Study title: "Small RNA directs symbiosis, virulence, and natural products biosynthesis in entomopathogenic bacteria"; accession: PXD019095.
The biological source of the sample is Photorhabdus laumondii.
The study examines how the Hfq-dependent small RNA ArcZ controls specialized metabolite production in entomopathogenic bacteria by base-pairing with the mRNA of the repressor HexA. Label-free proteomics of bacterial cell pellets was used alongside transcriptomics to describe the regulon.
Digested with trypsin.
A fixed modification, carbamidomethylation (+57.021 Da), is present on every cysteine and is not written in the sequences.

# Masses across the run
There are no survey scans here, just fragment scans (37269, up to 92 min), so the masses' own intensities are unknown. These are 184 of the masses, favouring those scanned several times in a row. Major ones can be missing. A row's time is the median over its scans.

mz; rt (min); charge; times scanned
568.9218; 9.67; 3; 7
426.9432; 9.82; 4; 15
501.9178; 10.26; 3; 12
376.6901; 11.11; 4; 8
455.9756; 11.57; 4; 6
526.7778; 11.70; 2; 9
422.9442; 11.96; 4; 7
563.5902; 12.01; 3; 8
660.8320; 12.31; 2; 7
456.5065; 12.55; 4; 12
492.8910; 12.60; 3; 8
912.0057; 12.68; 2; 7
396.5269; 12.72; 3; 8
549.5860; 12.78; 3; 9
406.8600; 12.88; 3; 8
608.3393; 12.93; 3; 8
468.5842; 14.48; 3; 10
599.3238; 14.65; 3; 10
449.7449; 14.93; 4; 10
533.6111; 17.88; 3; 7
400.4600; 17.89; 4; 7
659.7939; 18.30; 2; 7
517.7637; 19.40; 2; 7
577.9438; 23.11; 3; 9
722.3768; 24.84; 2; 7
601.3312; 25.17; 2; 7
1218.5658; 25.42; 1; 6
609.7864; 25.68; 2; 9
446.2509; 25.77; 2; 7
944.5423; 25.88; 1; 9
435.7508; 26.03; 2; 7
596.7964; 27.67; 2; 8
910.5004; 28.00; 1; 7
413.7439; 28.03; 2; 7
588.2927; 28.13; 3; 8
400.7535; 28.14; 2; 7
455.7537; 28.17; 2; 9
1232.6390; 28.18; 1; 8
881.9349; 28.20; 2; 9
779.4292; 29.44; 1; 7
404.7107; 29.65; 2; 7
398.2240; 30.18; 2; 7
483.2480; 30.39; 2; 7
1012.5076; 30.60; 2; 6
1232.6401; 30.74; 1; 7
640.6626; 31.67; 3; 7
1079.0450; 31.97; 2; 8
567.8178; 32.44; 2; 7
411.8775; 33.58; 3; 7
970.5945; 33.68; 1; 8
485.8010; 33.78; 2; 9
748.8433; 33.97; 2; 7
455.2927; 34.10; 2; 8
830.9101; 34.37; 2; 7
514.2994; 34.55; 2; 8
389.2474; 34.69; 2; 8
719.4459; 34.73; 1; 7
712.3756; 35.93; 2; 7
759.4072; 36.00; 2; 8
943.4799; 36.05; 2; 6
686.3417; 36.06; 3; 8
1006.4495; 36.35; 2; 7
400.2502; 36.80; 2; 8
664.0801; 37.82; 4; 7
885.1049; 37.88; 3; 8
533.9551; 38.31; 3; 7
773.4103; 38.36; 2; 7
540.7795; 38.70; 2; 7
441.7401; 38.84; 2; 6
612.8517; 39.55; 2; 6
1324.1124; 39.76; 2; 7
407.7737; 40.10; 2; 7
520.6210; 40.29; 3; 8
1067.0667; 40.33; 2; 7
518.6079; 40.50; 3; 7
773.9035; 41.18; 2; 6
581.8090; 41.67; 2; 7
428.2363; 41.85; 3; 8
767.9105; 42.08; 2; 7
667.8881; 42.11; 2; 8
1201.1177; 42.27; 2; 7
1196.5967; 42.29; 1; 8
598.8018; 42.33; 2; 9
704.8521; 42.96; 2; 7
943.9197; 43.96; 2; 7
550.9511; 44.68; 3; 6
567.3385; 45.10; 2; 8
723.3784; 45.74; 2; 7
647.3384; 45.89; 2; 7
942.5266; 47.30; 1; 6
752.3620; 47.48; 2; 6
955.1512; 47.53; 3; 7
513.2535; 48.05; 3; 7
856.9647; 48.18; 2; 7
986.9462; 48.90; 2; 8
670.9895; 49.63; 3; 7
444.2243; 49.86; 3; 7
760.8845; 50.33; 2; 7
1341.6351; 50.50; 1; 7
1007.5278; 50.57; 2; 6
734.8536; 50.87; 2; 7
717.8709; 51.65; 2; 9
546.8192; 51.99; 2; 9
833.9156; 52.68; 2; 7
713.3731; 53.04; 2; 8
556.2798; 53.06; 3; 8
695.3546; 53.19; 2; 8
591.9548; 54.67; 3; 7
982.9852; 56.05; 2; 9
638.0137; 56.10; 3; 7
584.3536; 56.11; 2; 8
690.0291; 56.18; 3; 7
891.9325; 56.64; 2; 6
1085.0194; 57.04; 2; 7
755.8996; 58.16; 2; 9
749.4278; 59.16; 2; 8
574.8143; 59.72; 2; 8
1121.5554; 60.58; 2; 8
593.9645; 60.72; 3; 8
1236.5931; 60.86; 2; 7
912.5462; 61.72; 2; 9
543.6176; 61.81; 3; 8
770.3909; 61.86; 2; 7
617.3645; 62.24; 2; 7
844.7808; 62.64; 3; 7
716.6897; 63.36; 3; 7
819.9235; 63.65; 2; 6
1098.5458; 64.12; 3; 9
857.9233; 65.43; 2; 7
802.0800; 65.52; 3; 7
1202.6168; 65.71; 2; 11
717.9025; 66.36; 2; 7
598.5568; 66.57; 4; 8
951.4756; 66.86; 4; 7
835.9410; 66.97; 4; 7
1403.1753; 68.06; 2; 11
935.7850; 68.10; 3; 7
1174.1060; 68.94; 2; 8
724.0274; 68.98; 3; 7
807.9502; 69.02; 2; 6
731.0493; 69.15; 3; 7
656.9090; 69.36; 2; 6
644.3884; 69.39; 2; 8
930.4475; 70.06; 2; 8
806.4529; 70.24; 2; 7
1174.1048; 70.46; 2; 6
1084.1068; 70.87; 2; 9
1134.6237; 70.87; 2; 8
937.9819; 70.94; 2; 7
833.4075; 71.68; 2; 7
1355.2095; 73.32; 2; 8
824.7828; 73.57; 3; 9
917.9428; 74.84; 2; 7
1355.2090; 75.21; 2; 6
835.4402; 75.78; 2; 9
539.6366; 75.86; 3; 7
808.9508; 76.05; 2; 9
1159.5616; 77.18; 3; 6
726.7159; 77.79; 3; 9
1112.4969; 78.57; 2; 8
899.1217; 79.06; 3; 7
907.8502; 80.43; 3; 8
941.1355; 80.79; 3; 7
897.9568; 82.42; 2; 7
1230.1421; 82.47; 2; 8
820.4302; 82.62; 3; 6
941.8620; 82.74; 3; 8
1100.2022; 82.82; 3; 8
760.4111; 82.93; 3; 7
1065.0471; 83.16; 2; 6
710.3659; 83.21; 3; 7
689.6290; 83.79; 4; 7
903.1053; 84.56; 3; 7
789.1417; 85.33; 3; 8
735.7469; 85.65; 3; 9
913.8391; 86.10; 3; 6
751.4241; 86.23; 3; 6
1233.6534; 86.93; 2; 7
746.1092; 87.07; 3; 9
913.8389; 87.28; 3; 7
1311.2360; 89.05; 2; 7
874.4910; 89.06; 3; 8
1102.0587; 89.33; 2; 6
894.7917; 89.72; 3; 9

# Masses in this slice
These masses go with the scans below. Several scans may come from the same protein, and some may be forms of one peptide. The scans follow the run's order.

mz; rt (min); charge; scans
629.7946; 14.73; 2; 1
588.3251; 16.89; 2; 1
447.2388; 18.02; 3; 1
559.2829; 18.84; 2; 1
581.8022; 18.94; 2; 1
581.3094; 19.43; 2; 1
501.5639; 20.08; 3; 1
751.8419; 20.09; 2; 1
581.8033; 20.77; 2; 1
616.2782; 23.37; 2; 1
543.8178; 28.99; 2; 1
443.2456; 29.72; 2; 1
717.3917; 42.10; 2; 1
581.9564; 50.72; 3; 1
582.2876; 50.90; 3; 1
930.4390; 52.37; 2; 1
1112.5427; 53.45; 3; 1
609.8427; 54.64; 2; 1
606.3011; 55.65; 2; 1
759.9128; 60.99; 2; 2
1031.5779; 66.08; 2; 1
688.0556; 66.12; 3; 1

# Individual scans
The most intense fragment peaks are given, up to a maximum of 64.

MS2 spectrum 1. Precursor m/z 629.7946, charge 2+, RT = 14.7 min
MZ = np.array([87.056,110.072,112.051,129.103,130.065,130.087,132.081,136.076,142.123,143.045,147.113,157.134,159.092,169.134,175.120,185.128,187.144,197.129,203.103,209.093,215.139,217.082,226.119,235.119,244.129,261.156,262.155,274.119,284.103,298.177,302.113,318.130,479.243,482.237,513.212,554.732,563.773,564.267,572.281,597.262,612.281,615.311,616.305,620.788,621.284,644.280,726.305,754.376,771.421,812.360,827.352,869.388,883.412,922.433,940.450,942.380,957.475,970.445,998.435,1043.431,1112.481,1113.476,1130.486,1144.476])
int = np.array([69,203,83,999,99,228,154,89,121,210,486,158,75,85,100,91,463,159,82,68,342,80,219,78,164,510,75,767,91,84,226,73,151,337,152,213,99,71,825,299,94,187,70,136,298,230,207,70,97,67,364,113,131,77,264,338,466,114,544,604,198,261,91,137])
ID: DWGERPGAENK (99%)
From: Efflux pump membrane transporter (GPY51_11160, A0A6L9JKQ3)
Annotation:
* 147.11 = y1
* 261.16 = y2
* 615.31 = y6
* 957.48 = y9
* 479.24 = y9^2
* 572.28 = y10^2
* 302.11 = b2
* 644.28 = b5
* 869.39 = b8
* 998.44 = b9
* 1112.48 = b10
* 129.10 = y1-H2O
* 130.09 = y1-NH3
* 244.13 = y2-NH3
* 940.45 = y9-NH3
* 563.77 = y10-NH3^2
* 284.10 = b2-H2O
* 274.12 = a2
* 970.45 = a9
* 620.79 = precursor-H2O^2
* 621.28 = precursor-NH3^2
* 226.12 = internal PGA
* 87.06 = immonium N
* 159.09 = immonium W
* 262.16 = y2 M+1
* 564.27 = y10-NH3^2 M+1
* 616.31 = y6 M+1
* 1113.48 = b10 M+1

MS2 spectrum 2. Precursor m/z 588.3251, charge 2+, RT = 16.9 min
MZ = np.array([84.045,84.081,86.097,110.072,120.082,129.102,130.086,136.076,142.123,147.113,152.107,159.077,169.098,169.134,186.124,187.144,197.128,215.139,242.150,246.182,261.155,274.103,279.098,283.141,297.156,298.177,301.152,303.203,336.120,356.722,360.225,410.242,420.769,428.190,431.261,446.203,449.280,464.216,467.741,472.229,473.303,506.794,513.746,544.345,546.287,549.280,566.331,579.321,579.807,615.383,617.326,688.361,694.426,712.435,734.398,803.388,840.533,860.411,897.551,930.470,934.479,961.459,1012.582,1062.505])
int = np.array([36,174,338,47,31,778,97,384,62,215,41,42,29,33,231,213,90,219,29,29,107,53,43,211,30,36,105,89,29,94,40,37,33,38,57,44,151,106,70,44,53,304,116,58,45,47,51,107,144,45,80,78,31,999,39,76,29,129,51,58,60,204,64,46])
ID: YN[Deamidated]GKPAAGIGVK (99%)
From: Efflux pump membrane transporter (GPY51_11160, A0A6L9JKQ3)
Annotation:
* 147.11 = y1
* 246.18 = y2
* 303.20 = y3
* 544.35 = y6
* 615.38 = y7
* 712.44 = y8
* 356.72 = y8^2
* 840.53 = y9
* 420.77 = y9^2
* 897.55 = y10
* 449.28 = y10^2
* 1012.58 = y11
* 506.79 = y11^2
* 279.10 = b2
* 336.12 = b3
* 464.22 = b4
* 930.47 = b10
* 129.10 = y1-H2O
* 130.09 = y1-NH3
* 446.20 = b4-H2O
* 579.32 = precursor-H2O^2
* 579.81 = precursor-NH3^2
* 169.10 = internal PA
* 186.12 = internal GK
* 242.15 = internal AGI
* 297.16 = internal PAAG
* 301.15 = internal N[Deamidated]GK
* 410.24 = internal PAAGI
* 84.08 = immonium K-NH3
* 86.10 = immonium L/I
* 136.08 = immonium Y

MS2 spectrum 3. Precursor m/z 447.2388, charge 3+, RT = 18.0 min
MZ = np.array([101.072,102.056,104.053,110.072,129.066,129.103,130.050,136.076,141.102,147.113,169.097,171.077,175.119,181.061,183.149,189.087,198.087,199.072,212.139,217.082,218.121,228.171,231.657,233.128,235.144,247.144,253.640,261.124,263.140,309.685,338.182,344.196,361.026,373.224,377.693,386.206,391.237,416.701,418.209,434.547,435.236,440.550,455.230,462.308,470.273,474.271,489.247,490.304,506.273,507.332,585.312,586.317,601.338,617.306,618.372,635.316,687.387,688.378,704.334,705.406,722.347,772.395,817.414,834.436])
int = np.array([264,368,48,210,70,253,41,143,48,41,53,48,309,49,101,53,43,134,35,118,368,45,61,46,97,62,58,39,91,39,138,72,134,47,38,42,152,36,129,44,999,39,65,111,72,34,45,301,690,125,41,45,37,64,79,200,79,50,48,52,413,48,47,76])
ID: KVYVQSEAPYR (99%)
From: Efflux pump membrane transporter (GPY51_11160, A0A6L9JKQ3)
Annotation:
* 175.12 = y1
* 338.18 = y2
* 435.24 = y3
* 218.12 = y3^2
* 506.27 = y4
* 253.64 = y4^2
* 635.32 = y5
* 722.35 = y6
* 228.17 = b2
* 391.24 = b3
* 490.30 = b4
* 309.69 = b5^2
* 834.44 = b7
* 418.21 = y3-NH3
* 489.25 = y4-NH3
* 617.31 = y5-H2O
* 704.33 = y6-H2O
* 416.70 = y7-H2O^2
* 373.22 = b3-H2O
* 601.34 = b5-NH3
* 687.39 = b6-H2O
* 344.20 = b6-H2O^2
* 817.41 = b7-NH3
* 462.31 = a4
* 141.10 = internal AP-CO
* 169.10 = internal AP
* 189.09 = internal SE-CO
* 199.07 = internal SE-H2O
* 217.08 = internal SE
* 233.13 = internal PY-CO
* 235.14 = internal VY-CO
* 261.12 = internal PY
* 263.14 = internal VY
* 101.07 = immonium Q
* 102.06 = immonium E
* 136.08 = immonium Y

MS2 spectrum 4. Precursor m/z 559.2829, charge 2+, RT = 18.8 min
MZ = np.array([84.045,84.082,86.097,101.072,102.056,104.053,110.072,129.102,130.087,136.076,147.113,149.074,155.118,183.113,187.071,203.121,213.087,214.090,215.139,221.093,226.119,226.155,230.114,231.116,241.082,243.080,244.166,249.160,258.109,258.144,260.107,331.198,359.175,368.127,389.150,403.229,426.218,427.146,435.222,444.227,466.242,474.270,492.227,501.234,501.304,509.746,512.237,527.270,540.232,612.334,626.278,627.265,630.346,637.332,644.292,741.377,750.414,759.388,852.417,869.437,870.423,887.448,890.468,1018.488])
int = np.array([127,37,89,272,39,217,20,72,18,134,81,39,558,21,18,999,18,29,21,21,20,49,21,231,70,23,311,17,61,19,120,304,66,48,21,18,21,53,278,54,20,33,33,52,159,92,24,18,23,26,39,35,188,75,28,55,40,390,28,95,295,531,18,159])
ID: VMQEEGLSPK (99%)
From: Efflux pump membrane transporter (GPY51_11160, A0A6L9JKQ3)
Annotation:
* 147.11 = y1
* 244.17 = y2
* 331.20 = y3
* 501.30 = y5
* 630.35 = y6
* 759.39 = y7
* 887.45 = y8
* 444.23 = y8^2
* 1018.49 = y9
* 509.75 = y9^2
* 231.12 = b2
* 359.18 = b3
* 129.10 = y1-H2O
* 130.09 = y1-NH3
* 226.16 = y2-H2O
* 612.33 = y6-H2O
* 741.38 = y7-H2O
* 869.44 = y8-H2O
* 870.42 = y8-NH3
* 435.22 = y8-H2O^2
* 501.23 = y9-NH3^2
* 203.12 = a2
* 187.07 = internal EG
* 230.11 = internal QE-CO
* 258.11 = internal QE
* 258.14 = internal GLS
* 260.11 = internal MQ
* 389.15 = internal MQE
* 84.05 = immonium E-H2O
* 84.08 = immonium K-NH3
* 86.10 = immonium L/I
* 101.07 = immonium Q
* 102.06 = immonium E
* 104.05 = immonium M

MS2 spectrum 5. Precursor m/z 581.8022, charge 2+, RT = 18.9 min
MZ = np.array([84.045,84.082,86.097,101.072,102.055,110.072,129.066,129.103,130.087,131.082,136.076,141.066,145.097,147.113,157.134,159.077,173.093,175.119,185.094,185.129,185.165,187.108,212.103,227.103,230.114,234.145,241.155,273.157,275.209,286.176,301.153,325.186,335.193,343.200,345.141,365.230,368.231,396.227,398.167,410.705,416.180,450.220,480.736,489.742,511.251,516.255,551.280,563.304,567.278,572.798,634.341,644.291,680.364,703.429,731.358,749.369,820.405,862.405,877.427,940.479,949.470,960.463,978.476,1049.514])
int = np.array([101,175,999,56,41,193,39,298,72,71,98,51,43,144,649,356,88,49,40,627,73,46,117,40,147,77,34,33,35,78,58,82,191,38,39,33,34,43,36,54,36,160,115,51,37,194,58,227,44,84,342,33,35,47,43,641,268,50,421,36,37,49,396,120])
ID: LATGAN[Deamidated]ALDTSK (99%)
From: Efflux pump membrane transporter (GPY51_11160, A0A6L9JKQ3)
Annotation:
* 147.11 = y1
* 234.15 = y2
* 335.19 = y3
* 450.22 = y4
* 563.30 = y5
* 634.34 = y6
* 749.37 = y7
* 820.41 = y8
* 410.71 = y8^2
* 877.43 = y9
* 978.48 = y10
* 489.74 = y10^2
* 1049.51 = y11
* 185.13 = b2
* 286.18 = b3
* 343.20 = b4
* 129.10 = y1-H2O
* 130.09 = y1-NH3
* 731.36 = y7-H2O
* 960.46 = y10-H2O
* 480.74 = y10-H2O^2
* 516.26 = y11-H2O^2
* 325.19 = b4-H2O
* 396.23 = b5-H2O
* 511.25 = b6-H2O
* 157.13 = a2
* 572.80 = precursor-H2O^2
* 101.07 = internal GA-CO
* 129.07 = internal GA
* 131.08 = internal TG-CO
* 141.07 = internal TG-H2O
* 145.10 = internal AT-CO
* 159.08 = internal TG
* 173.09 = internal AT
* 212.10 = internal ATG-H2O
* 230.11 = internal ATG
* 301.15 = internal ATGA
* 345.14 = internal TGAN[Deamidated]
* 84.08 = immonium K-NH3
* 86.10 = immonium L/I

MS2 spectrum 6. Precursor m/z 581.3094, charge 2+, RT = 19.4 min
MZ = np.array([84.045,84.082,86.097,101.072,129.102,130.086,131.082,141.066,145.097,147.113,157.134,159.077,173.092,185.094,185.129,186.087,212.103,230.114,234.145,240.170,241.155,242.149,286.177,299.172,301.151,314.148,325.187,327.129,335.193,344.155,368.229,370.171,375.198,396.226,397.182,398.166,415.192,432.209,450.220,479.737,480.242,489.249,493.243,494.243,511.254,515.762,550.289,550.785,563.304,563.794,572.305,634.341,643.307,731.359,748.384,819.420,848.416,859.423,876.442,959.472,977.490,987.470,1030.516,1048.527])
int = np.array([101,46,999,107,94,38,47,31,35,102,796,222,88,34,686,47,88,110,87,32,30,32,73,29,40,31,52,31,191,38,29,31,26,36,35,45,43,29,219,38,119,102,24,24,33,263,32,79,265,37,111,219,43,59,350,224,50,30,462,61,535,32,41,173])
Relative to scan 5, this peptide measures about 0.99 Da lighter. Recurring here: scan 5's b2, b3, y1, y2, y3, y4, y5 and y6. Moved by the same mass, divided by the ion's charge: that scan's y7 to 748.38, y8 to 819.42, y9 to 876.44, y10 to 977.49, y10^2 to 489.25.
ID: LATGANALDTSK (99%)
From: Efflux pump membrane transporter (GPY51_11160, A0A6L9JKQ3)
Annotation:
* 147.11 = y1
* 234.15 = y2
* 335.19 = y3
* 450.22 = y4
* 563.30 = y5
* 634.34 = y6
* 748.38 = y7
* 819.42 = y8
* 876.44 = y9
* 977.49 = y10
* 489.25 = y10^2
* 1048.53 = y11
* 185.13 = b2
* 286.18 = b3
* 129.10 = y1-H2O
* 130.09 = y1-NH3
* 432.21 = y4-H2O
* 731.36 = y7-NH3
* 859.42 = y9-NH3
* 959.47 = y10-H2O
* 480.24 = y10-H2O^2
* 1030.52 = y11-H2O
* 515.76 = y11-H2O^2
* 325.19 = b4-H2O
* 396.23 = b5-H2O
* 511.25 = b6-NH3
* 157.13 = a2
* 572.31 = precursor-H2O^2
* 131.08 = internal TG-CO
* 141.07 = internal TG-H2O
* 145.10 = internal AT-CO
* 159.08 = internal TG
* 173.09 = internal AT
* 186.09 = internal AN
* 212.10 = internal ATG-H2O
* 230.11 = internal ATG
* 299.17 = internal NAL
* 301.15 = internal ATGA
* 314.15 = internal GANA
* 344.16 = internal TGAN
* 84.08 = immonium K-NH3
* 86.10 = immonium L/I

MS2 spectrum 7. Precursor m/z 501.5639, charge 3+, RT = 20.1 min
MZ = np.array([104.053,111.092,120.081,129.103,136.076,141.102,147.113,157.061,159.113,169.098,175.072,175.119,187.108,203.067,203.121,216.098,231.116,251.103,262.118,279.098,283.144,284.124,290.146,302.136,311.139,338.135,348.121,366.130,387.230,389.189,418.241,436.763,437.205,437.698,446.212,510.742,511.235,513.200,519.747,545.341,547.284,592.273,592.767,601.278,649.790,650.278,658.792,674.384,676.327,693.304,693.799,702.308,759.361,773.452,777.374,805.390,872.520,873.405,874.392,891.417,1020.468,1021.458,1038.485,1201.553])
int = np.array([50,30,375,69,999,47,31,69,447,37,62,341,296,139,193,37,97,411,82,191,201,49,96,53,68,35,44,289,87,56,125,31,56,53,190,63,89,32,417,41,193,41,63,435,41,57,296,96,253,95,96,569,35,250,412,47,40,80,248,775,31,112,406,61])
ID: VSDYFNTEEKDR (99%)
From: Efflux pump membrane transporter (GPY51_11160, A0A6L9JKQ3)
Annotation:
* 175.12 = y1
* 290.15 = y2
* 418.24 = y3
* 547.28 = y4
* 676.33 = y5
* 777.37 = y6
* 389.19 = y6^2
* 891.42 = y7
* 446.21 = y7^2
* 1038.49 = y8
* 519.75 = y8^2
* 1201.55 = y9
* 601.28 = y9^2
* 658.79 = y10^2
* 702.31 = y11^2
* 187.11 = b2
* 302.14 = b3
* 759.36 = y6-H2O
* 873.41 = y7-H2O
* 874.39 = y7-NH3
* 437.21 = y7-H2O^2
* 437.70 = y7-NH3^2
* 1020.47 = y8-H2O
* 1021.46 = y8-NH3
* 510.74 = y8-H2O^2
* 511.24 = y8-NH3^2
* 592.27 = y9-H2O^2
* 592.77 = y9-NH3^2
* 649.79 = y10-H2O^2
* 650.28 = y10-NH3^2
* 693.30 = y11-H2O^2
* 693.80 = y11-NH3^2
* 169.10 = b2-H2O
* 284.12 = b3-H2O
* 159.11 = a2
* 175.07 = internal SD-CO
* 203.07 = internal SD
* 216.10 = internal NT
* 251.10 = internal DY-CO
* 262.12 = internal FN
* 279.10 = internal DY
* 283.14 = internal YF-CO
* 311.14 = internal YF
* 348.12 = internal SDY-H2O
* 366.13 = internal SDY
* 513.20 = internal SDYF
* 120.08 = immonium F
* 136.08 = immonium Y
Apparently also in the isolation window: MVVEELKR, 2+, precursor 502.28. Ions: b2 231.12, y4 545.34, y5 674.38, y6 773.45, y7 872.52

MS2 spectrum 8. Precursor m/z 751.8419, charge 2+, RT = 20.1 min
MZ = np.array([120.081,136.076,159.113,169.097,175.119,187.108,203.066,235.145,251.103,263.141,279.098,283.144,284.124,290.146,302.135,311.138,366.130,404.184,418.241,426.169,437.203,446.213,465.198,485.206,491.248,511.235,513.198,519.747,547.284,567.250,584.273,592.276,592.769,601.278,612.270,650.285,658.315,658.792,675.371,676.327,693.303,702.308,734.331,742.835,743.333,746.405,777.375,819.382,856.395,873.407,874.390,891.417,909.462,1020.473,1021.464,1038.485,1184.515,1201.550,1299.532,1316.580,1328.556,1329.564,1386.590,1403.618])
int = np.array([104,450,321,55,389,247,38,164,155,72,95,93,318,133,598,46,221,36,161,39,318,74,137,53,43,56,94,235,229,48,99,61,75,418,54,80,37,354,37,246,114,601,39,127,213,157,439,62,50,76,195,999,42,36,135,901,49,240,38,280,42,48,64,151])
The same neutral mass as scan 7, in a different charge state and at about the same time. Recurring here: scan 7's y7, y7^2, y8, y8^2, y9, y9^2, y10^2 and y11^2.
ID: VSDYFNTEEKDR (99%)
From: Efflux pump membrane transporter (GPY51_11160, A0A6L9JKQ3)
Annotation:
* 175.12 = y1
* 290.15 = y2
* 418.24 = y3
* 547.28 = y4
* 676.33 = y5
* 777.38 = y6
* 891.42 = y7
* 446.21 = y7^2
* 1038.49 = y8
* 519.75 = y8^2
* 1201.55 = y9
* 601.28 = y9^2
* 1316.58 = y10
* 658.79 = y10^2
* 1403.62 = y11
* 702.31 = y11^2
* 187.11 = b2
* 302.14 = b3
* 465.20 = b4
* 612.27 = b5
* 1328.56 = b11
* 658.32 = y5-H2O
* 873.41 = y7-H2O
* 874.39 = y7-NH3
* 437.20 = y7-H2O^2
* 1020.47 = y8-H2O
* 1021.46 = y8-NH3
* 511.24 = y8-NH3^2
* 1184.52 = y9-NH3
* 592.28 = y9-H2O^2
* 592.77 = y9-NH3^2
* 650.29 = y10-NH3^2
* 1386.59 = y11-NH3
* 693.30 = y11-H2O^2
* 169.10 = b2-H2O
* 284.12 = b3-H2O
* 159.11 = a2
* 584.27 = a5
* 742.84 = precursor-H2O^2
* 743.33 = precursor-NH3^2
* 203.07 = internal SD
* 251.10 = internal DY-CO
* 279.10 = internal DY
* 283.14 = internal YF-CO
* 311.14 = internal YF
* 366.13 = internal SDY
* 426.17 = internal DYF
* 513.20 = internal SDYF
* 120.08 = immonium F
* 136.08 = immonium Y
* 1329.56 = b11 M+1

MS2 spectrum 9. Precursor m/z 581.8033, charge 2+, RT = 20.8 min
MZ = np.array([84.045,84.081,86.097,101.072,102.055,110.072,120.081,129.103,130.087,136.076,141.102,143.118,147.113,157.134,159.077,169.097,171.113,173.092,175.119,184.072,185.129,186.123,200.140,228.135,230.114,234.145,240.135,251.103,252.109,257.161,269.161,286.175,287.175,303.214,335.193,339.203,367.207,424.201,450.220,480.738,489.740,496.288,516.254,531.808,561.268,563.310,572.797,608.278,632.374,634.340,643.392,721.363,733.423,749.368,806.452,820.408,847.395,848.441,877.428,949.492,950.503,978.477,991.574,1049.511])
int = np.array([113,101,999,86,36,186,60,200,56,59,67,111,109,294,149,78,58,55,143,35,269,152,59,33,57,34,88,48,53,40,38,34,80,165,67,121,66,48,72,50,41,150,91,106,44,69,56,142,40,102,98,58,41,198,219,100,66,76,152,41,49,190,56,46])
The same precursor as scan 5, but 2 min later. Shared peaks include scan 5's y5, y6, y7, y8, y9, y10, y10^2 and y11.
ID: LATGAN[Deamidated]ALDTSK (99%)
From: Efflux pump membrane transporter (GPY51_11160, A0A6L9JKQ3)
Annotation:
* 147.11 = y1
* 234.15 = y2
* 335.19 = y3
* 450.22 = y4
* 563.31 = y5
* 634.34 = y6
* 749.37 = y7
* 820.41 = y8
* 877.43 = y9
* 978.48 = y10
* 489.74 = y10^2
* 1049.51 = y11
* 185.13 = b2
* 286.18 = b3
* 129.10 = y1-H2O
* 130.09 = y1-NH3
* 480.74 = y10-H2O^2
* 516.25 = y11-H2O^2
* 157.13 = a2
* 572.80 = precursor-H2O^2
* 159.08 = internal TG
* 173.09 = internal AT
* 230.11 = internal ATG
* 84.08 = immonium K-NH3
* 86.10 = immonium L/I

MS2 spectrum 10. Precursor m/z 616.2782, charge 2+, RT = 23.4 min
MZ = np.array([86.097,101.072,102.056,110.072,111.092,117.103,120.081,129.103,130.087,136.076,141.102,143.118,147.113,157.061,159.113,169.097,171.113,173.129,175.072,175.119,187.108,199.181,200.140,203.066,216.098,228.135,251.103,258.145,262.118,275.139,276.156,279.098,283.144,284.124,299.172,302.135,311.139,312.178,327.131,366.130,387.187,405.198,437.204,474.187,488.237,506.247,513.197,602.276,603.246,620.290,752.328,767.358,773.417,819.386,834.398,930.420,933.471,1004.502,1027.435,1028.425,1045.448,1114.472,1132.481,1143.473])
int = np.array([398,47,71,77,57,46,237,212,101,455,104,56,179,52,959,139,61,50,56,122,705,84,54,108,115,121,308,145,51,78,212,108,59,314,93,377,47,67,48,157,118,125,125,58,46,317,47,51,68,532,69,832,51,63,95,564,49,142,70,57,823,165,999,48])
Compared with scan 8, the neutral mass is about 271.13 Da lighter. The peaks in common include that scan's b2 and b3. Shifted by that mass: that scan's y3 to 147.11 (y1 here), y4 to 276.16 (y2 here), y5 to 405.20 (y3 here), y6 to 506.25 (y4 here), y7 to 620.29 (y5 here).
ID: VSDYFNTEEK (99%)
From: Efflux pump membrane transporter (GPY51_11160, A0A6L9JKQ3)
Annotation:
* 147.11 = y1
* 276.16 = y2
* 405.20 = y3
* 506.25 = y4
* 620.29 = y5
* 767.36 = y6
* 930.42 = y7
* 1045.45 = y8
* 1132.48 = y9
* 187.11 = b2
* 302.14 = b3
* 129.10 = y1-H2O
* 130.09 = y1-NH3
* 258.15 = y2-H2O
* 387.19 = y3-H2O
* 488.24 = y4-H2O
* 602.28 = y5-H2O
* 1027.44 = y8-H2O
* 1028.43 = y8-NH3
* 1114.47 = y9-H2O
* 169.10 = b2-H2O
* 284.12 = b3-H2O
* 159.11 = a2
* 175.07 = internal SD-CO
* 203.07 = internal SD
* 216.10 = internal NT
* 251.10 = internal DY-CO
* 262.12 = internal FN
* 279.10 = internal DY
* 283.14 = internal YF-CO
* 311.14 = internal YF
* 366.13 = internal SDY
* 474.19 = internal NTEE
* 513.20 = internal SDYF
* 102.06 = immonium E
* 120.08 = immonium F
* 136.08 = immonium Y

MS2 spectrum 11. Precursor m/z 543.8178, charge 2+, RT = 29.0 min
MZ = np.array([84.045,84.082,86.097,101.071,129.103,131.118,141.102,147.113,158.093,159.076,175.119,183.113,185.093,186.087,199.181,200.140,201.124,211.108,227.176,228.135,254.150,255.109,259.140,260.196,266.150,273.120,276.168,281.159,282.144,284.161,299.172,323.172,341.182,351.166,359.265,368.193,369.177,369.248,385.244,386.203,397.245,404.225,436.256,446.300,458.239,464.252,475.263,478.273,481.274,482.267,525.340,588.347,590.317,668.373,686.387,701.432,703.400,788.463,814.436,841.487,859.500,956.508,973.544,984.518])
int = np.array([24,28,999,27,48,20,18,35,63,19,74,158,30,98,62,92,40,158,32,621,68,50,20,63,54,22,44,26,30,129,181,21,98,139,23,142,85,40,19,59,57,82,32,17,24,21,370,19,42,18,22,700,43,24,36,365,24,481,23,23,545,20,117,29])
ID: LNASIIAQTR (99%)
From: Efflux pump membrane transporter (GPY51_11160, A0A6L9JKQ3)
Annotation:
* 175.12 = y1
* 276.17 = y2
* 404.23 = y3
* 475.26 = y4
* 588.35 = y5
* 701.43 = y6
* 788.46 = y7
* 859.50 = y8
* 973.54 = y9
* 228.14 = b2
* 299.17 = b3
* 386.20 = b4
* 158.09 = y1-NH3
* 259.14 = y2-NH3
* 458.24 = y4-NH3
* 841.49 = y8-H2O
* 956.51 = y9-NH3
* 478.27 = y9-H2O^2
* 211.11 = b2-NH3
* 281.16 = b3-H2O
* 282.14 = b3-NH3
* 368.19 = b4-H2O
* 369.18 = b4-NH3
* 481.27 = b5-H2O
* 200.14 = a2
* 159.08 = internal AS
* 183.11 = internal SI-H2O
* 186.09 = internal NA
* 199.18 = internal II-CO
* 201.12 = internal SI
* 227.18 = internal II
* 255.11 = internal NAS-H2O
* 273.12 = internal NAS
* 385.24 = internal ASII
* 84.05 = immonium Q-NH3
* 86.10 = immonium L/I
* 101.07 = immonium Q

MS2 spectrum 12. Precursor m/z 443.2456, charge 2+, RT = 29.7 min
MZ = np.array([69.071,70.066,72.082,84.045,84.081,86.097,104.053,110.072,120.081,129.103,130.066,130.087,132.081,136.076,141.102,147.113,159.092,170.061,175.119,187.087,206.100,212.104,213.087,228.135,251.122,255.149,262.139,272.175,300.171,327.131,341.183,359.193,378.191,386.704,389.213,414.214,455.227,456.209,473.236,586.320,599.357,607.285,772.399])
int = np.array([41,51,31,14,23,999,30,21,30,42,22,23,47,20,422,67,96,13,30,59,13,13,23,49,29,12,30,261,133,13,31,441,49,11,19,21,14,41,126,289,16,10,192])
ID: IWLNPDK (99%)
From: Efflux pump membrane transporter (GPY51_11160, A0A6L9JKQ3)
Annotation:
* 147.11 = y1
* 262.14 = y2
* 359.19 = y3
* 473.24 = y4
* 586.32 = y5
* 772.40 = y6
* 386.70 = y6^2
* 300.17 = b2
* 129.10 = y1-H2O
* 130.09 = y1-NH3
* 341.18 = y3-H2O
* 455.23 = y4-H2O
* 456.21 = y4-NH3
* 378.19 = y6-NH3^2
* 272.18 = a2
* 212.10 = internal NP
* 213.09 = internal PD
* 228.14 = internal LN
* 327.13 = internal NPD
* 414.21 = internal WLN
* 70.07 = immonium P
* 84.08 = immonium K-NH3
* 86.10 = immonium L/I
* 159.09 = immonium W

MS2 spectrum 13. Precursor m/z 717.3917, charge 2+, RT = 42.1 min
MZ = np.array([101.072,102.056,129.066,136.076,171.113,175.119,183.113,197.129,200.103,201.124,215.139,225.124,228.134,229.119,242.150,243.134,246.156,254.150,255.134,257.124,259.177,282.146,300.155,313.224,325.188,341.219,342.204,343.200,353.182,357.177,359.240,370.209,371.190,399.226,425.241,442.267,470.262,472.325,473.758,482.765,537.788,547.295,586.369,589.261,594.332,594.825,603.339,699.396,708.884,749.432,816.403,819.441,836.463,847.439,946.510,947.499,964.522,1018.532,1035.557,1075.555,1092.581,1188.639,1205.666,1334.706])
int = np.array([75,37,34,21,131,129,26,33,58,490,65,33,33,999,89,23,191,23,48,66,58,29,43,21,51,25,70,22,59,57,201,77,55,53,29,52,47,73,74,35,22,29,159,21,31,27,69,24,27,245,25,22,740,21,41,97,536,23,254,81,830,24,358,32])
ID: VELGAQSYNIIAR (99%)
From: Efflux pump membrane transporter (GPY51_11160, A0A6L9JKQ3)
Annotation:
* 175.12 = y1
* 246.16 = y2
* 359.24 = y3
* 472.33 = y4
* 586.37 = y5
* 749.43 = y6
* 836.46 = y7
* 964.52 = y8
* 482.77 = y8^2
* 1035.56 = y9
* 1092.58 = y10
* 1205.67 = y11
* 603.34 = y11^2
* 1334.71 = y12
* 229.12 = b2
* 342.20 = b3
* 399.23 = b4
* 470.26 = b5
* 819.44 = y7-NH3
* 946.51 = y8-H2O
* 947.50 = y8-NH3
* 473.76 = y8-H2O^2
* 1018.53 = y9-NH3
* 537.79 = y10-H2O^2
* 594.33 = y11-H2O^2
* 594.83 = y11-NH3^2
* 201.12 = a2
* 442.27 = a5
* 708.88 = precursor-NH3^2
* 129.07 = internal GA
* 171.11 = internal LG
* 200.10 = internal AQ
* 215.14 = internal EL-CO
* 225.12 = internal EL-H2O
* 228.13 = internal NI
* 242.15 = internal LGA
* 243.13 = internal EL
* 257.12 = internal GAQ
* 282.15 = internal ELG-H2O
* 300.16 = internal ELG
* 341.22 = internal NII
* 370.21 = internal LGAQ
* 371.19 = internal ELGA
* 101.07 = immonium Q
* 102.06 = immonium E
* 136.08 = immonium Y

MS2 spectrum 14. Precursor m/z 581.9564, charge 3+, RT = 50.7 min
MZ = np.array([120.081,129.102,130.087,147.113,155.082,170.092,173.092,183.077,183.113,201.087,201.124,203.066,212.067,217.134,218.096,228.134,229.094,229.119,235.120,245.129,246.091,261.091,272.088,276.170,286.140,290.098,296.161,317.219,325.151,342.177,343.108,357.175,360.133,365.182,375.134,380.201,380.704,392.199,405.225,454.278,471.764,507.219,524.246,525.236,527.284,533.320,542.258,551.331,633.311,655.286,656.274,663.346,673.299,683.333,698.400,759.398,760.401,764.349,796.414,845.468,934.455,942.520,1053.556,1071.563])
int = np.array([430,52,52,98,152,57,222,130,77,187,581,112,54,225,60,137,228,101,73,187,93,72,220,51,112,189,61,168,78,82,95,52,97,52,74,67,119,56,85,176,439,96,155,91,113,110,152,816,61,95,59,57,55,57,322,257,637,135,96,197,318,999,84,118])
ID: EALNNMEPFFPHGLK (99%)
From: Efflux pump membrane transporter (GPY51_11160, A0A6L9JKQ3)
Annotation:
* 147.11 = y1
* 317.22 = y3
* 454.28 = y4
* 551.33 = y5
* 276.17 = y5^2
* 698.40 = y6
* 845.47 = y7
* 942.52 = y8
* 471.76 = y8^2
* 1071.56 = y9
* 201.09 = b2
* 542.26 = b5
* 673.30 = b6
* 129.10 = y1-H2O
* 130.09 = y1-NH3
* 1053.56 = y9-H2O
* 527.28 = y9-H2O^2
* 183.08 = b2-H2O
* 296.16 = b3-H2O
* 524.25 = b5-H2O
* 525.24 = b5-NH3
* 655.29 = b6-H2O
* 656.27 = b6-NH3
* 173.09 = a2
* 217.13 = internal PF-CO
* 218.10 = internal NM-CO
* 228.13 = internal LN
* 229.09 = internal NN
* 235.12 = internal PH
* 245.13 = internal PF
* 246.09 = internal NM
* 261.09 = internal ME
* 342.18 = internal LNN
* 360.13 = internal NNM
* 375.13 = internal NME
* 392.20 = internal PFF
* 405.23 = internal PHGL
* 683.33 = internal PFFPHG
* 120.08 = immonium F

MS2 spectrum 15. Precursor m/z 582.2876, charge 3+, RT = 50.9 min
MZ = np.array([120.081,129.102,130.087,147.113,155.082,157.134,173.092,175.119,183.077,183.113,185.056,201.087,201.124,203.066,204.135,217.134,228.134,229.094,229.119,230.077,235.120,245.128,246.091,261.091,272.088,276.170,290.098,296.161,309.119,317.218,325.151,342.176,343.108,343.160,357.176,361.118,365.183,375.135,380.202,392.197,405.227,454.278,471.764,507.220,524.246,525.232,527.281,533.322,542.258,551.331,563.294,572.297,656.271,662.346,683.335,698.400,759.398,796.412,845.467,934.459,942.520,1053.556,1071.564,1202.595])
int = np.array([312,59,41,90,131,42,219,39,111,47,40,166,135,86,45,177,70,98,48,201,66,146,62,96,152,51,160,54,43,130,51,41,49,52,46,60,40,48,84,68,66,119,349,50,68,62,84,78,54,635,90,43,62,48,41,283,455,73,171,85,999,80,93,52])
ID: EALNNMEPFFPHGLK picked at isotope +1 (80%)
From: Efflux pump membrane transporter (GPY51_11160, A0A6L9JKQ3), if the peptide is right
Annotation:
* 147.11 = y1
* 317.22 = y3
* 454.28 = y4
* 551.33 = y5
* 276.17 = y5^2
* 698.40 = y6
* 845.47 = y7
* 942.52 = y8
* 471.76 = y8^2
* 1071.56 = y9
* 1202.60 = y10
* 201.09 = b2
* 542.26 = b5
* 129.10 = y1-H2O
* 130.09 = y1-NH3
* 1053.56 = y9-H2O
* 527.28 = y9-H2O^2
* 183.08 = b2-H2O
* 296.16 = b3-H2O
* 524.25 = b5-H2O
* 525.23 = b5-NH3
* 656.27 = b6-NH3
* 173.09 = a2
* 217.13 = internal PF-CO
* 228.13 = internal LN
* 229.09 = internal NN
* 235.12 = internal PH
* 245.13 = internal PF
* 246.09 = internal NM
* 261.09 = internal ME
* 342.18 = internal LNN
* 375.14 = internal NME
* 392.20 = internal PFF
* 405.23 = internal PHGL
* 683.34 = internal PFFPHG
* 120.08 = immonium F

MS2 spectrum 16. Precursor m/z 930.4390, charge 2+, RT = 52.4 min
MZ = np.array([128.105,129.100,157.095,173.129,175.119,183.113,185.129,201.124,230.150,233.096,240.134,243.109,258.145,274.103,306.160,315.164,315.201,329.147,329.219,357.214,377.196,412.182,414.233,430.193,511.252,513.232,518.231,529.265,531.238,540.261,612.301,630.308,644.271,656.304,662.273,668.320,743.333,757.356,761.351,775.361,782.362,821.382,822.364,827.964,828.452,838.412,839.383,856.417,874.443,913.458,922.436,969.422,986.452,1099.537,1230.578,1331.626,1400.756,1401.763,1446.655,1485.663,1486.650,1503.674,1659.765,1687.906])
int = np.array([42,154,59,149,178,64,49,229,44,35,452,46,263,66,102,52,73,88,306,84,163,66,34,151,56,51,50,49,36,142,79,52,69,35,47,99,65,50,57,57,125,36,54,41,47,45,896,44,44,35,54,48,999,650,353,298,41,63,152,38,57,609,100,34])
ID: VTGVGDTMLFGNQYAMR (90%)
From: Efflux pump membrane transporter (GPY51_11160, A0A6L9JKQ3)
Annotation:
* 175.12 = y1
* 306.16 = y2
* 377.20 = y3
* 540.26 = y4
* 668.32 = y5
* 782.36 = y6
* 839.38 = y7
* 986.45 = y8
* 1099.54 = y9
* 1230.58 = y10
* 1331.63 = y11
* 1446.66 = y12
* 1503.67 = y13
* 1659.77 = y15
* 201.12 = b2
* 258.15 = b3
* 357.21 = b4
* 414.23 = b5
* 529.27 = b6
* 630.31 = b7
* 761.35 = b8
* 822.36 = y7-NH3
* 969.42 = y8-NH3
* 1485.66 = y13-H2O
* 1486.65 = y13-NH3
* 821.38 = y15-H2O^2
* 183.11 = b2-H2O
* 240.13 = b3-H2O
* 511.25 = b6-H2O
* 612.30 = b7-H2O
* 743.33 = b8-H2O
* 856.42 = b9-H2O
* 173.13 = a2
* 230.15 = a3
* 329.22 = a4
* 129.10 = internal GV-CO
* 157.10 = internal GV
* 233.10 = internal TM
* 243.11 = internal NQ
* 274.10 = internal GDT
* 315.16 = internal TGVG
* 329.15 = internal GVGD

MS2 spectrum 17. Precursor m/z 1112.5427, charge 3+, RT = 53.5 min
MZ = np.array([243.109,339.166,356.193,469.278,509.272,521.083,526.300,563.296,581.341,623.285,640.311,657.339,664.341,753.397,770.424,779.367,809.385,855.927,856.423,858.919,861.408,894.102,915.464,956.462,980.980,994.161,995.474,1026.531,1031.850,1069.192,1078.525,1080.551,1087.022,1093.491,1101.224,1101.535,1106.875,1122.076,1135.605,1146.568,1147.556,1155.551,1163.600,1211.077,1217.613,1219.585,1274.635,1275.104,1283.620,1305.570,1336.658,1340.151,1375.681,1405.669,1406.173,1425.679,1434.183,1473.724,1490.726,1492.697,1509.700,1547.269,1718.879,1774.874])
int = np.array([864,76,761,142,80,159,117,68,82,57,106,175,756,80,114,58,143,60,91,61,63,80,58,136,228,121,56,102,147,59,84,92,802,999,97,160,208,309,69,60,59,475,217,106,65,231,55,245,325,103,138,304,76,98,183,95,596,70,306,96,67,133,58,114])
ID: NQLLGMIQQHPDMLVGVRPN[Deamidated]GQEDTPQYR (90%)
From: Efflux pump membrane transporter (GPY51_11160, A0A6L9JKQ3)
Annotation:
* 563.30 = y4
* 664.34 = y5
* 779.37 = y6
* 1093.49 = y9
* 1305.57 = y11
* 809.39 = y14^2
* 858.92 = y15^2
* 915.46 = y16^2
* 980.98 = y17^2
* 1087.02 = y19^2
* 1155.55 = y20^2
* 1219.59 = y21^2
* 1283.62 = y22^2
* 1340.15 = y23^2
* 1405.67 = y24^2
* 1434.18 = y25^2
* 1490.73 = y26^2
* 994.16 = y26^3
* 1547.27 = y27^2
* 1031.85 = y27^3
* 243.11 = b2
* 356.19 = b3
* 469.28 = b4
* 526.30 = b5
* 657.34 = b6
* 770.42 = b7
* 1163.60 = b10
* 1375.68 = b12
* 1718.88 = b15
* 1122.08 = b20^2
* 1336.66 = b24^2
* 1211.08 = y21-NH3^2
* 1275.10 = y22-NH3^2
* 1425.68 = y25-NH3^2
* 339.17 = b3-NH3
* 509.27 = b5-NH3
* 640.31 = b6-NH3
* 753.40 = b7-NH3
* 1146.57 = b10-NH3
* 1135.61 = a10
* 1106.88 = precursor-NH3^3
* 1147.56 = b10-NH3 M+1
* 1406.17 = y24^2 M+1

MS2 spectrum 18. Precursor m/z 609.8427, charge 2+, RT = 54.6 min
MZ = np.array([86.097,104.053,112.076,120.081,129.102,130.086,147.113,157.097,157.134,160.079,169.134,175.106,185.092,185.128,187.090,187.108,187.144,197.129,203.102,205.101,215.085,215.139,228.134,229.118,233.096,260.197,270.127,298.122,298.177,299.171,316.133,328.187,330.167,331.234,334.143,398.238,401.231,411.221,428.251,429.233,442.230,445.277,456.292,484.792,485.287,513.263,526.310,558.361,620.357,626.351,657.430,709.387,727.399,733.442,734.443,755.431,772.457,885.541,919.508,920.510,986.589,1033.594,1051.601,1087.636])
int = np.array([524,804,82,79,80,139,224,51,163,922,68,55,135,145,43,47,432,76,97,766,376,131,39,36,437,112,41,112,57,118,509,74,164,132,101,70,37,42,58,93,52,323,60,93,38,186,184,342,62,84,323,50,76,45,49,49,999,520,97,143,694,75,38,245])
ID: MTTLDVINAIK (99%)
From: Efflux pump membrane transporter (GPY51_11160, A0A6L9JKQ3)
Annotation:
* 147.11 = y1
* 260.20 = y2
* 331.23 = y3
* 445.28 = y4
* 558.36 = y5
* 657.43 = y6
* 772.46 = y7
* 885.54 = y8
* 986.59 = y9
* 1087.64 = y10
* 233.10 = b2
* 334.14 = b3
* 129.10 = y1-H2O
* 130.09 = y1-NH3
* 428.25 = y4-NH3
* 755.43 = y7-NH3
* 484.79 = y9-H2O^2
* 485.29 = y9-NH3^2
* 215.09 = b2-H2O
* 316.13 = b3-H2O
* 205.10 = a2
* 157.13 = internal AI-CO
* 175.11 = internal TT-CO
* 185.09 = internal TT-H2O
* 185.13 = internal AI
* 187.14 = internal TL-CO
* 197.13 = internal TL-H2O
* 203.10 = internal TT
* 215.14 = internal TL
* 228.13 = internal IN
* 229.12 = internal LD
* 299.17 = internal INA
* 328.19 = internal LDV
* 330.17 = internal TLD
* 398.24 = internal VINA
* 429.23 = internal TLDV
* 442.23 = internal DVIN
* 86.10 = immonium L/I
* 104.05 = immonium M

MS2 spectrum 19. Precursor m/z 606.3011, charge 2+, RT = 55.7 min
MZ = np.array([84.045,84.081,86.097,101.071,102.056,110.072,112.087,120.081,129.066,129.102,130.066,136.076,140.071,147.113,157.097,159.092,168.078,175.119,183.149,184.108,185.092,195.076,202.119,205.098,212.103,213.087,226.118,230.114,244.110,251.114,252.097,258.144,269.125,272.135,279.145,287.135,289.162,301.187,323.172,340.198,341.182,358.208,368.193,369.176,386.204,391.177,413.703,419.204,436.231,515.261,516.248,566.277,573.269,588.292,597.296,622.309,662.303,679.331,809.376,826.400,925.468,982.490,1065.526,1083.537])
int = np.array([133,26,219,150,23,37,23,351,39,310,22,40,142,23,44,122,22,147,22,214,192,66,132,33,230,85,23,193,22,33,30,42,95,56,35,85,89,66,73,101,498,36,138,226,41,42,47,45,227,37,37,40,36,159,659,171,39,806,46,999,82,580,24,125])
ID: QTGVFGWFNR (99%)
From: Efflux pump membrane transporter (GPY51_11160, A0A6L9JKQ3)
Annotation:
* 175.12 = y1
* 289.16 = y2
* 436.23 = y3
* 622.31 = y4
* 679.33 = y5
* 826.40 = y6
* 413.70 = y6^2
* 925.47 = y7
* 982.49 = y8
* 1083.54 = y9
* 230.11 = b2
* 287.14 = b3
* 386.20 = b4
* 272.14 = y2-NH3
* 419.20 = y3-NH3
* 662.30 = y5-NH3
* 809.38 = y6-NH3
* 1065.53 = y9-H2O
* 212.10 = b2-H2O
* 213.09 = b2-NH3
* 269.13 = b3-H2O
* 368.19 = b4-H2O
* 369.18 = b4-NH3
* 515.26 = b5-H2O
* 516.25 = b5-NH3
* 573.27 = b6-NH3
* 101.07 = a1
* 202.12 = a2
* 358.21 = a4
* 597.30 = precursor-H2O^2
* 129.10 = internal GV-CO
* 157.10 = internal GV
* 205.10 = internal FG
* 244.11 = internal GW
* 258.14 = internal TGV
* 391.18 = internal FGW
* 84.05 = immonium Q-NH3
* 112.09 = immonium R-NH3
* 120.08 = immonium F
* 159.09 = immonium W

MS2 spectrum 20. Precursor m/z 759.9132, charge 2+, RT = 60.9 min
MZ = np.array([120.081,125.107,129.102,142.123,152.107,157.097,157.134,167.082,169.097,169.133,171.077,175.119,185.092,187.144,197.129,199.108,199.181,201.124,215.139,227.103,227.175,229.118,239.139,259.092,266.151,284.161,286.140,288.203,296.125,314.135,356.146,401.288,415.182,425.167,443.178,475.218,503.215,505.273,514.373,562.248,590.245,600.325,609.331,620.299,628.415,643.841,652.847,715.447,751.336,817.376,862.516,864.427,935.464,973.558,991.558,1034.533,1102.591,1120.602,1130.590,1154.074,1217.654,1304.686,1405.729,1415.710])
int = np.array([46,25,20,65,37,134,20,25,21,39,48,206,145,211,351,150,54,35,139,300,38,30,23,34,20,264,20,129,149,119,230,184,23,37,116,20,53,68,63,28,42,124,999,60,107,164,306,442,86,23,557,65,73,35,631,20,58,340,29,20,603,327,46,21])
ID: LTSPEEFSNILLR (99%)
From: Efflux pump membrane transporter (GPY51_11160, A0A6L9JKQ3)
Annotation:
* 175.12 = y1
* 288.20 = y2
* 401.29 = y3
* 514.37 = y4
* 628.42 = y5
* 715.45 = y6
* 862.52 = y7
* 991.56 = y8
* 1120.60 = y9
* 1217.65 = y10
* 609.33 = y10^2
* 1304.69 = y11
* 652.85 = y11^2
* 1405.73 = y12
* 215.14 = b2
* 1102.59 = y9-H2O
* 600.33 = y10-H2O^2
* 643.84 = y11-H2O^2
* 197.13 = b2-H2O
* 284.16 = b3-H2O
* 187.14 = a2
* 157.10 = internal SP-CO
* 167.08 = internal SP-H2O
* 185.09 = internal SP
* 199.11 = internal PE-CO
* 227.10 = internal PE
* 259.09 = internal EE
* 286.14 = internal TSP
* 296.13 = internal SPE-H2O
* 314.14 = internal SPE
* 356.15 = internal PEE
* 415.18 = internal TSPE
* 443.18 = internal SPEE
* 503.22 = internal PEEF
* 590.25 = internal PEEFS
* 120.08 = immonium F
Apparently also in the isolation window: IIGIDLGTTNSCVAIMDGTTAR, 3+, precursor 760.39. Ions: b2 227.18, y5 505.27, y6 620.30, y7 751.34, y8 864.43, y9 935.46, y10 1034.53, b14 1415.71

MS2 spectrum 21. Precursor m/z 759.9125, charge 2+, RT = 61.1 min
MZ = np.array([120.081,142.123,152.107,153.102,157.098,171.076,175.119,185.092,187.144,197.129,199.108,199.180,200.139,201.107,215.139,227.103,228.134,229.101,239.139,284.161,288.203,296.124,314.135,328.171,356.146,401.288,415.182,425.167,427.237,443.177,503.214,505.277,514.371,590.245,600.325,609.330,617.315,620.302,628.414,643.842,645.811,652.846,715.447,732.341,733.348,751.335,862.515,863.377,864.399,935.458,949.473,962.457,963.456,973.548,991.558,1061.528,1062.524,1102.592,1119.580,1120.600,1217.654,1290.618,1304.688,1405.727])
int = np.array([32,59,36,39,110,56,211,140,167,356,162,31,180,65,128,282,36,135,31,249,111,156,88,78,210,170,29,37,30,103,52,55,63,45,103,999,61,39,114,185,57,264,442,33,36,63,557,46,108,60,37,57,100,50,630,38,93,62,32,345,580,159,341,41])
Same precursor as scan 20 and at about the same time. The peaks in common include scan 20's y7, y8, y9, y10, y10^2, y11, y11^2 and y12.
ID: LTSPEEFSNILLR (99%)
From: Efflux pump membrane transporter (GPY51_11160, A0A6L9JKQ3)
Annotation:
* 175.12 = y1
* 288.20 = y2
* 401.29 = y3
* 514.37 = y4
* 628.41 = y5
* 715.45 = y6
* 862.52 = y7
* 991.56 = y8
* 1120.60 = y9
* 1217.65 = y10
* 609.33 = y10^2
* 1304.69 = y11
* 652.85 = y11^2
* 1405.73 = y12
* 215.14 = b2
* 973.55 = y8-H2O
* 1102.59 = y9-H2O
* 600.33 = y10-H2O^2
* 643.84 = y11-H2O^2
* 197.13 = b2-H2O
* 284.16 = b3-H2O
* 187.14 = a2
* 157.10 = internal SP-CO
* 185.09 = internal SP
* 199.11 = internal PE-CO
* 227.10 = internal PE
* 296.12 = internal SPE-H2O
* 314.14 = internal SPE
* 356.15 = internal PEE
* 415.18 = internal TSPE
* 443.18 = internal SPEE
* 503.21 = internal PEEF
* 590.25 = internal PEEFS
* 120.08 = immonium F
Apparently also in the isolation window: NIPMVVMDWGQAR, 2+, precursor 758.87. Ions: b2 228.13, y5 617.32, y6 732.34, y7 863.38, y8 962.46, y9 1061.53

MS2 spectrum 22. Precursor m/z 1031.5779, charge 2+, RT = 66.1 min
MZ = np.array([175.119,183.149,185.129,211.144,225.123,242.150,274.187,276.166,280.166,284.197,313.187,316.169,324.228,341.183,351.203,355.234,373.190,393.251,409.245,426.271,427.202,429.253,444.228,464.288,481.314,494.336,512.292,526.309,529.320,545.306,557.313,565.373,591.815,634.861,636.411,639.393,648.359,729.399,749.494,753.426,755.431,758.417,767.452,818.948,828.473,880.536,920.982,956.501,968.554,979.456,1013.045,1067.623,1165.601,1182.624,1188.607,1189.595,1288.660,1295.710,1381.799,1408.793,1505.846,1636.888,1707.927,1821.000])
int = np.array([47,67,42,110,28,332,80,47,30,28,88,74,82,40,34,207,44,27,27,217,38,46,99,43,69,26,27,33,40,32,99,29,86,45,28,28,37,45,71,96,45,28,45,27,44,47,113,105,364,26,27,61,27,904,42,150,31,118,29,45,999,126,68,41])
ID: LQLAMPLLPQEVQQQGIR (99%)
From: Efflux pump membrane transporter (GPY51_11160, A0A6L9JKQ3)
Annotation:
* 175.12 = y1
* 729.40 = y6
* 828.47 = y7
* 1182.62 = y10
* 591.82 = y10^2
* 1295.71 = y11
* 648.36 = y11^2
* 1408.79 = y12
* 1505.85 = y13
* 753.43 = y13^2
* 1636.89 = y14
* 818.95 = y14^2
* 1707.93 = y15
* 1821.00 = y16
* 242.15 = b2
* 355.23 = b3
* 426.27 = b4
* 557.31 = b5
* 767.45 = b7
* 880.54 = b8
* 1165.60 = y10-NH3
* 225.12 = b2-NH3
* 409.25 = b4-NH3
* 529.32 = a5
* 183.15 = internal PL-CO
* 185.13 = internal LA
* 211.14 = internal PL
* 313.19 = internal QLA
* 316.17 = internal LAM
* 324.23 = internal PLL
* 444.23 = internal QLAM
Apparently also in the isolation window: VLALAAIHHQVDIQSEDALVPLAANLDVR, 3+, precursor 1031.24. Ions: y2 274.19, b3 284.20, y7 758.42, y9 968.55, y10 1067.62, b13 1381.80

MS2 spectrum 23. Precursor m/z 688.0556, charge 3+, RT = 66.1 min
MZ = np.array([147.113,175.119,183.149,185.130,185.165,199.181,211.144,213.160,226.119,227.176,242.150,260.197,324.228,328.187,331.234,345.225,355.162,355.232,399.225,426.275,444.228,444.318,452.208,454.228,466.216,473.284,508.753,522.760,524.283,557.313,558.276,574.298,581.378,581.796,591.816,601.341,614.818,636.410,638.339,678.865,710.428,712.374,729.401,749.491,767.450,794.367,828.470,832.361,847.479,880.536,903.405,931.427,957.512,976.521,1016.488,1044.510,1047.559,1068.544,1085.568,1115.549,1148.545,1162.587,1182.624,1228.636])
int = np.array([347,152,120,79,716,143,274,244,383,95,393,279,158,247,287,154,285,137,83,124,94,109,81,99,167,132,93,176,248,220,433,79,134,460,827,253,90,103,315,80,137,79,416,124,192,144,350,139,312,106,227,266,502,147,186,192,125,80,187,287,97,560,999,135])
The same neutral mass as scan 22, in a different charge state and at about the same time. Recurring here: scan 22's b5, b7, b8, y1, y6, y7, y10 and y10^2.
ID: LQLAMPLLPQEVQQQGIR (99%)
From: Efflux pump membrane transporter (GPY51_11160, A0A6L9JKQ3)
Annotation:
* 175.12 = y1
* 345.23 = y3
* 473.28 = y4
* 601.34 = y5
* 729.40 = y6
* 828.47 = y7
* 957.51 = y8
* 1085.57 = y9
* 1182.62 = y10
* 591.82 = y10^2
* 242.15 = b2
* 355.23 = b3
* 426.28 = b4
* 557.31 = b5
* 767.45 = b7
* 880.54 = b8
* 712.37 = y6-NH3
* 1068.54 = y9-NH3
* 324.23 = internal PLL
* 355.16 = internal PQE
* 444.23 = internal QLAM
* 454.23 = internal PQEV

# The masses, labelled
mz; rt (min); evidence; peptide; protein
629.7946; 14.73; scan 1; DWGERPGAENK; Efflux pump membrane transporter (A0A6L9JKQ3)
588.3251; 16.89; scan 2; YN[Deamidated]GKPAAGIGVK; Efflux pump membrane transporter (A0A6L9JKQ3)
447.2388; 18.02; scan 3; KVYVQSEAPYR; Efflux pump membrane transporter (A0A6L9JKQ3)
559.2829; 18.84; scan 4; VMQEEGLSPK; Efflux pump membrane transporter (A0A6L9JKQ3)
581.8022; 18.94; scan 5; LATGAN[Deamidated]ALDTSK; Efflux pump membrane transporter (A0A6L9JKQ3)
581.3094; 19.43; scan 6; LATGANALDTSK; Efflux pump membrane transporter (A0A6L9JKQ3)
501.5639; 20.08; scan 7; VSDYFNTEEKDR; Efflux pump membrane transporter (A0A6L9JKQ3)
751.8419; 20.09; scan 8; VSDYFNTEEKDR; Efflux pump membrane transporter (A0A6L9JKQ3)
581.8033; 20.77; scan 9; LATGAN[Deamidated]ALDTSK; Efflux pump membrane transporter (A0A6L9JKQ3)
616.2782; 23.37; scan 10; VSDYFNTEEK; Efflux pump membrane transporter (A0A6L9JKQ3)
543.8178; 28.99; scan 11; LNASIIAQTR; Efflux pump membrane transporter (A0A6L9JKQ3)
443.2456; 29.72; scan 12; IWLNPDK; Efflux pump membrane transporter (A0A6L9JKQ3)
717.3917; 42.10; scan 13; VELGAQSYNIIAR; Efflux pump membrane transporter (A0A6L9JKQ3)
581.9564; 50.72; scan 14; EALNNMEPFFPHGLK; Efflux pump membrane transporter (A0A6L9JKQ3)
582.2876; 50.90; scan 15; EALNNMEPFFPHGLK picked at isotope +1 (uncertain); Efflux pump membrane transporter (A0A6L9JKQ3), if the peptide is right
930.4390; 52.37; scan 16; VTGVGDTMLFGNQYAMR; Efflux pump membrane transporter (A0A6L9JKQ3)
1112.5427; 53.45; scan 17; NQLLGMIQQHPDMLVGVRPN[Deamidated]GQEDTPQYR; Efflux pump membrane transporter (A0A6L9JKQ3)
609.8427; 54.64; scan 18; MTTLDVINAIK; Efflux pump membrane transporter (A0A6L9JKQ3)
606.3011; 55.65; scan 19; QTGVFGWFNR; Efflux pump membrane transporter (A0A6L9JKQ3)
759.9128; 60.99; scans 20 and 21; LTSPEEFSNILLR; Efflux pump membrane transporter (A0A6L9JKQ3)
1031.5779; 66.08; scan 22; LQLAMPLLPQEVQQQGIR; Efflux pump membrane transporter (A0A6L9JKQ3)
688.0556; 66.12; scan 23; LQLAMPLLPQEVQQQGIR; Efflux pump membrane transporter (A0A6L9JKQ3)

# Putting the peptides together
- Scans 1, 2, 3, 4, 5, 6, 7, 8, 9, 10, 11, 12, 13, 14, 16, 17, 18, 19, 20, 21, 22 and 23: 17 peptides of Efflux pump membrane transporter (GPY51_11160, A0A6L9JKQ3). These scans cover residues 111-128, 169-192, 198-208, 230-252, 268-304, 308-322, 419-428, 508-517, 593-604, 632-642, 699-727 and 769-779 of its 1049 residues. Scan 15 may belong here too.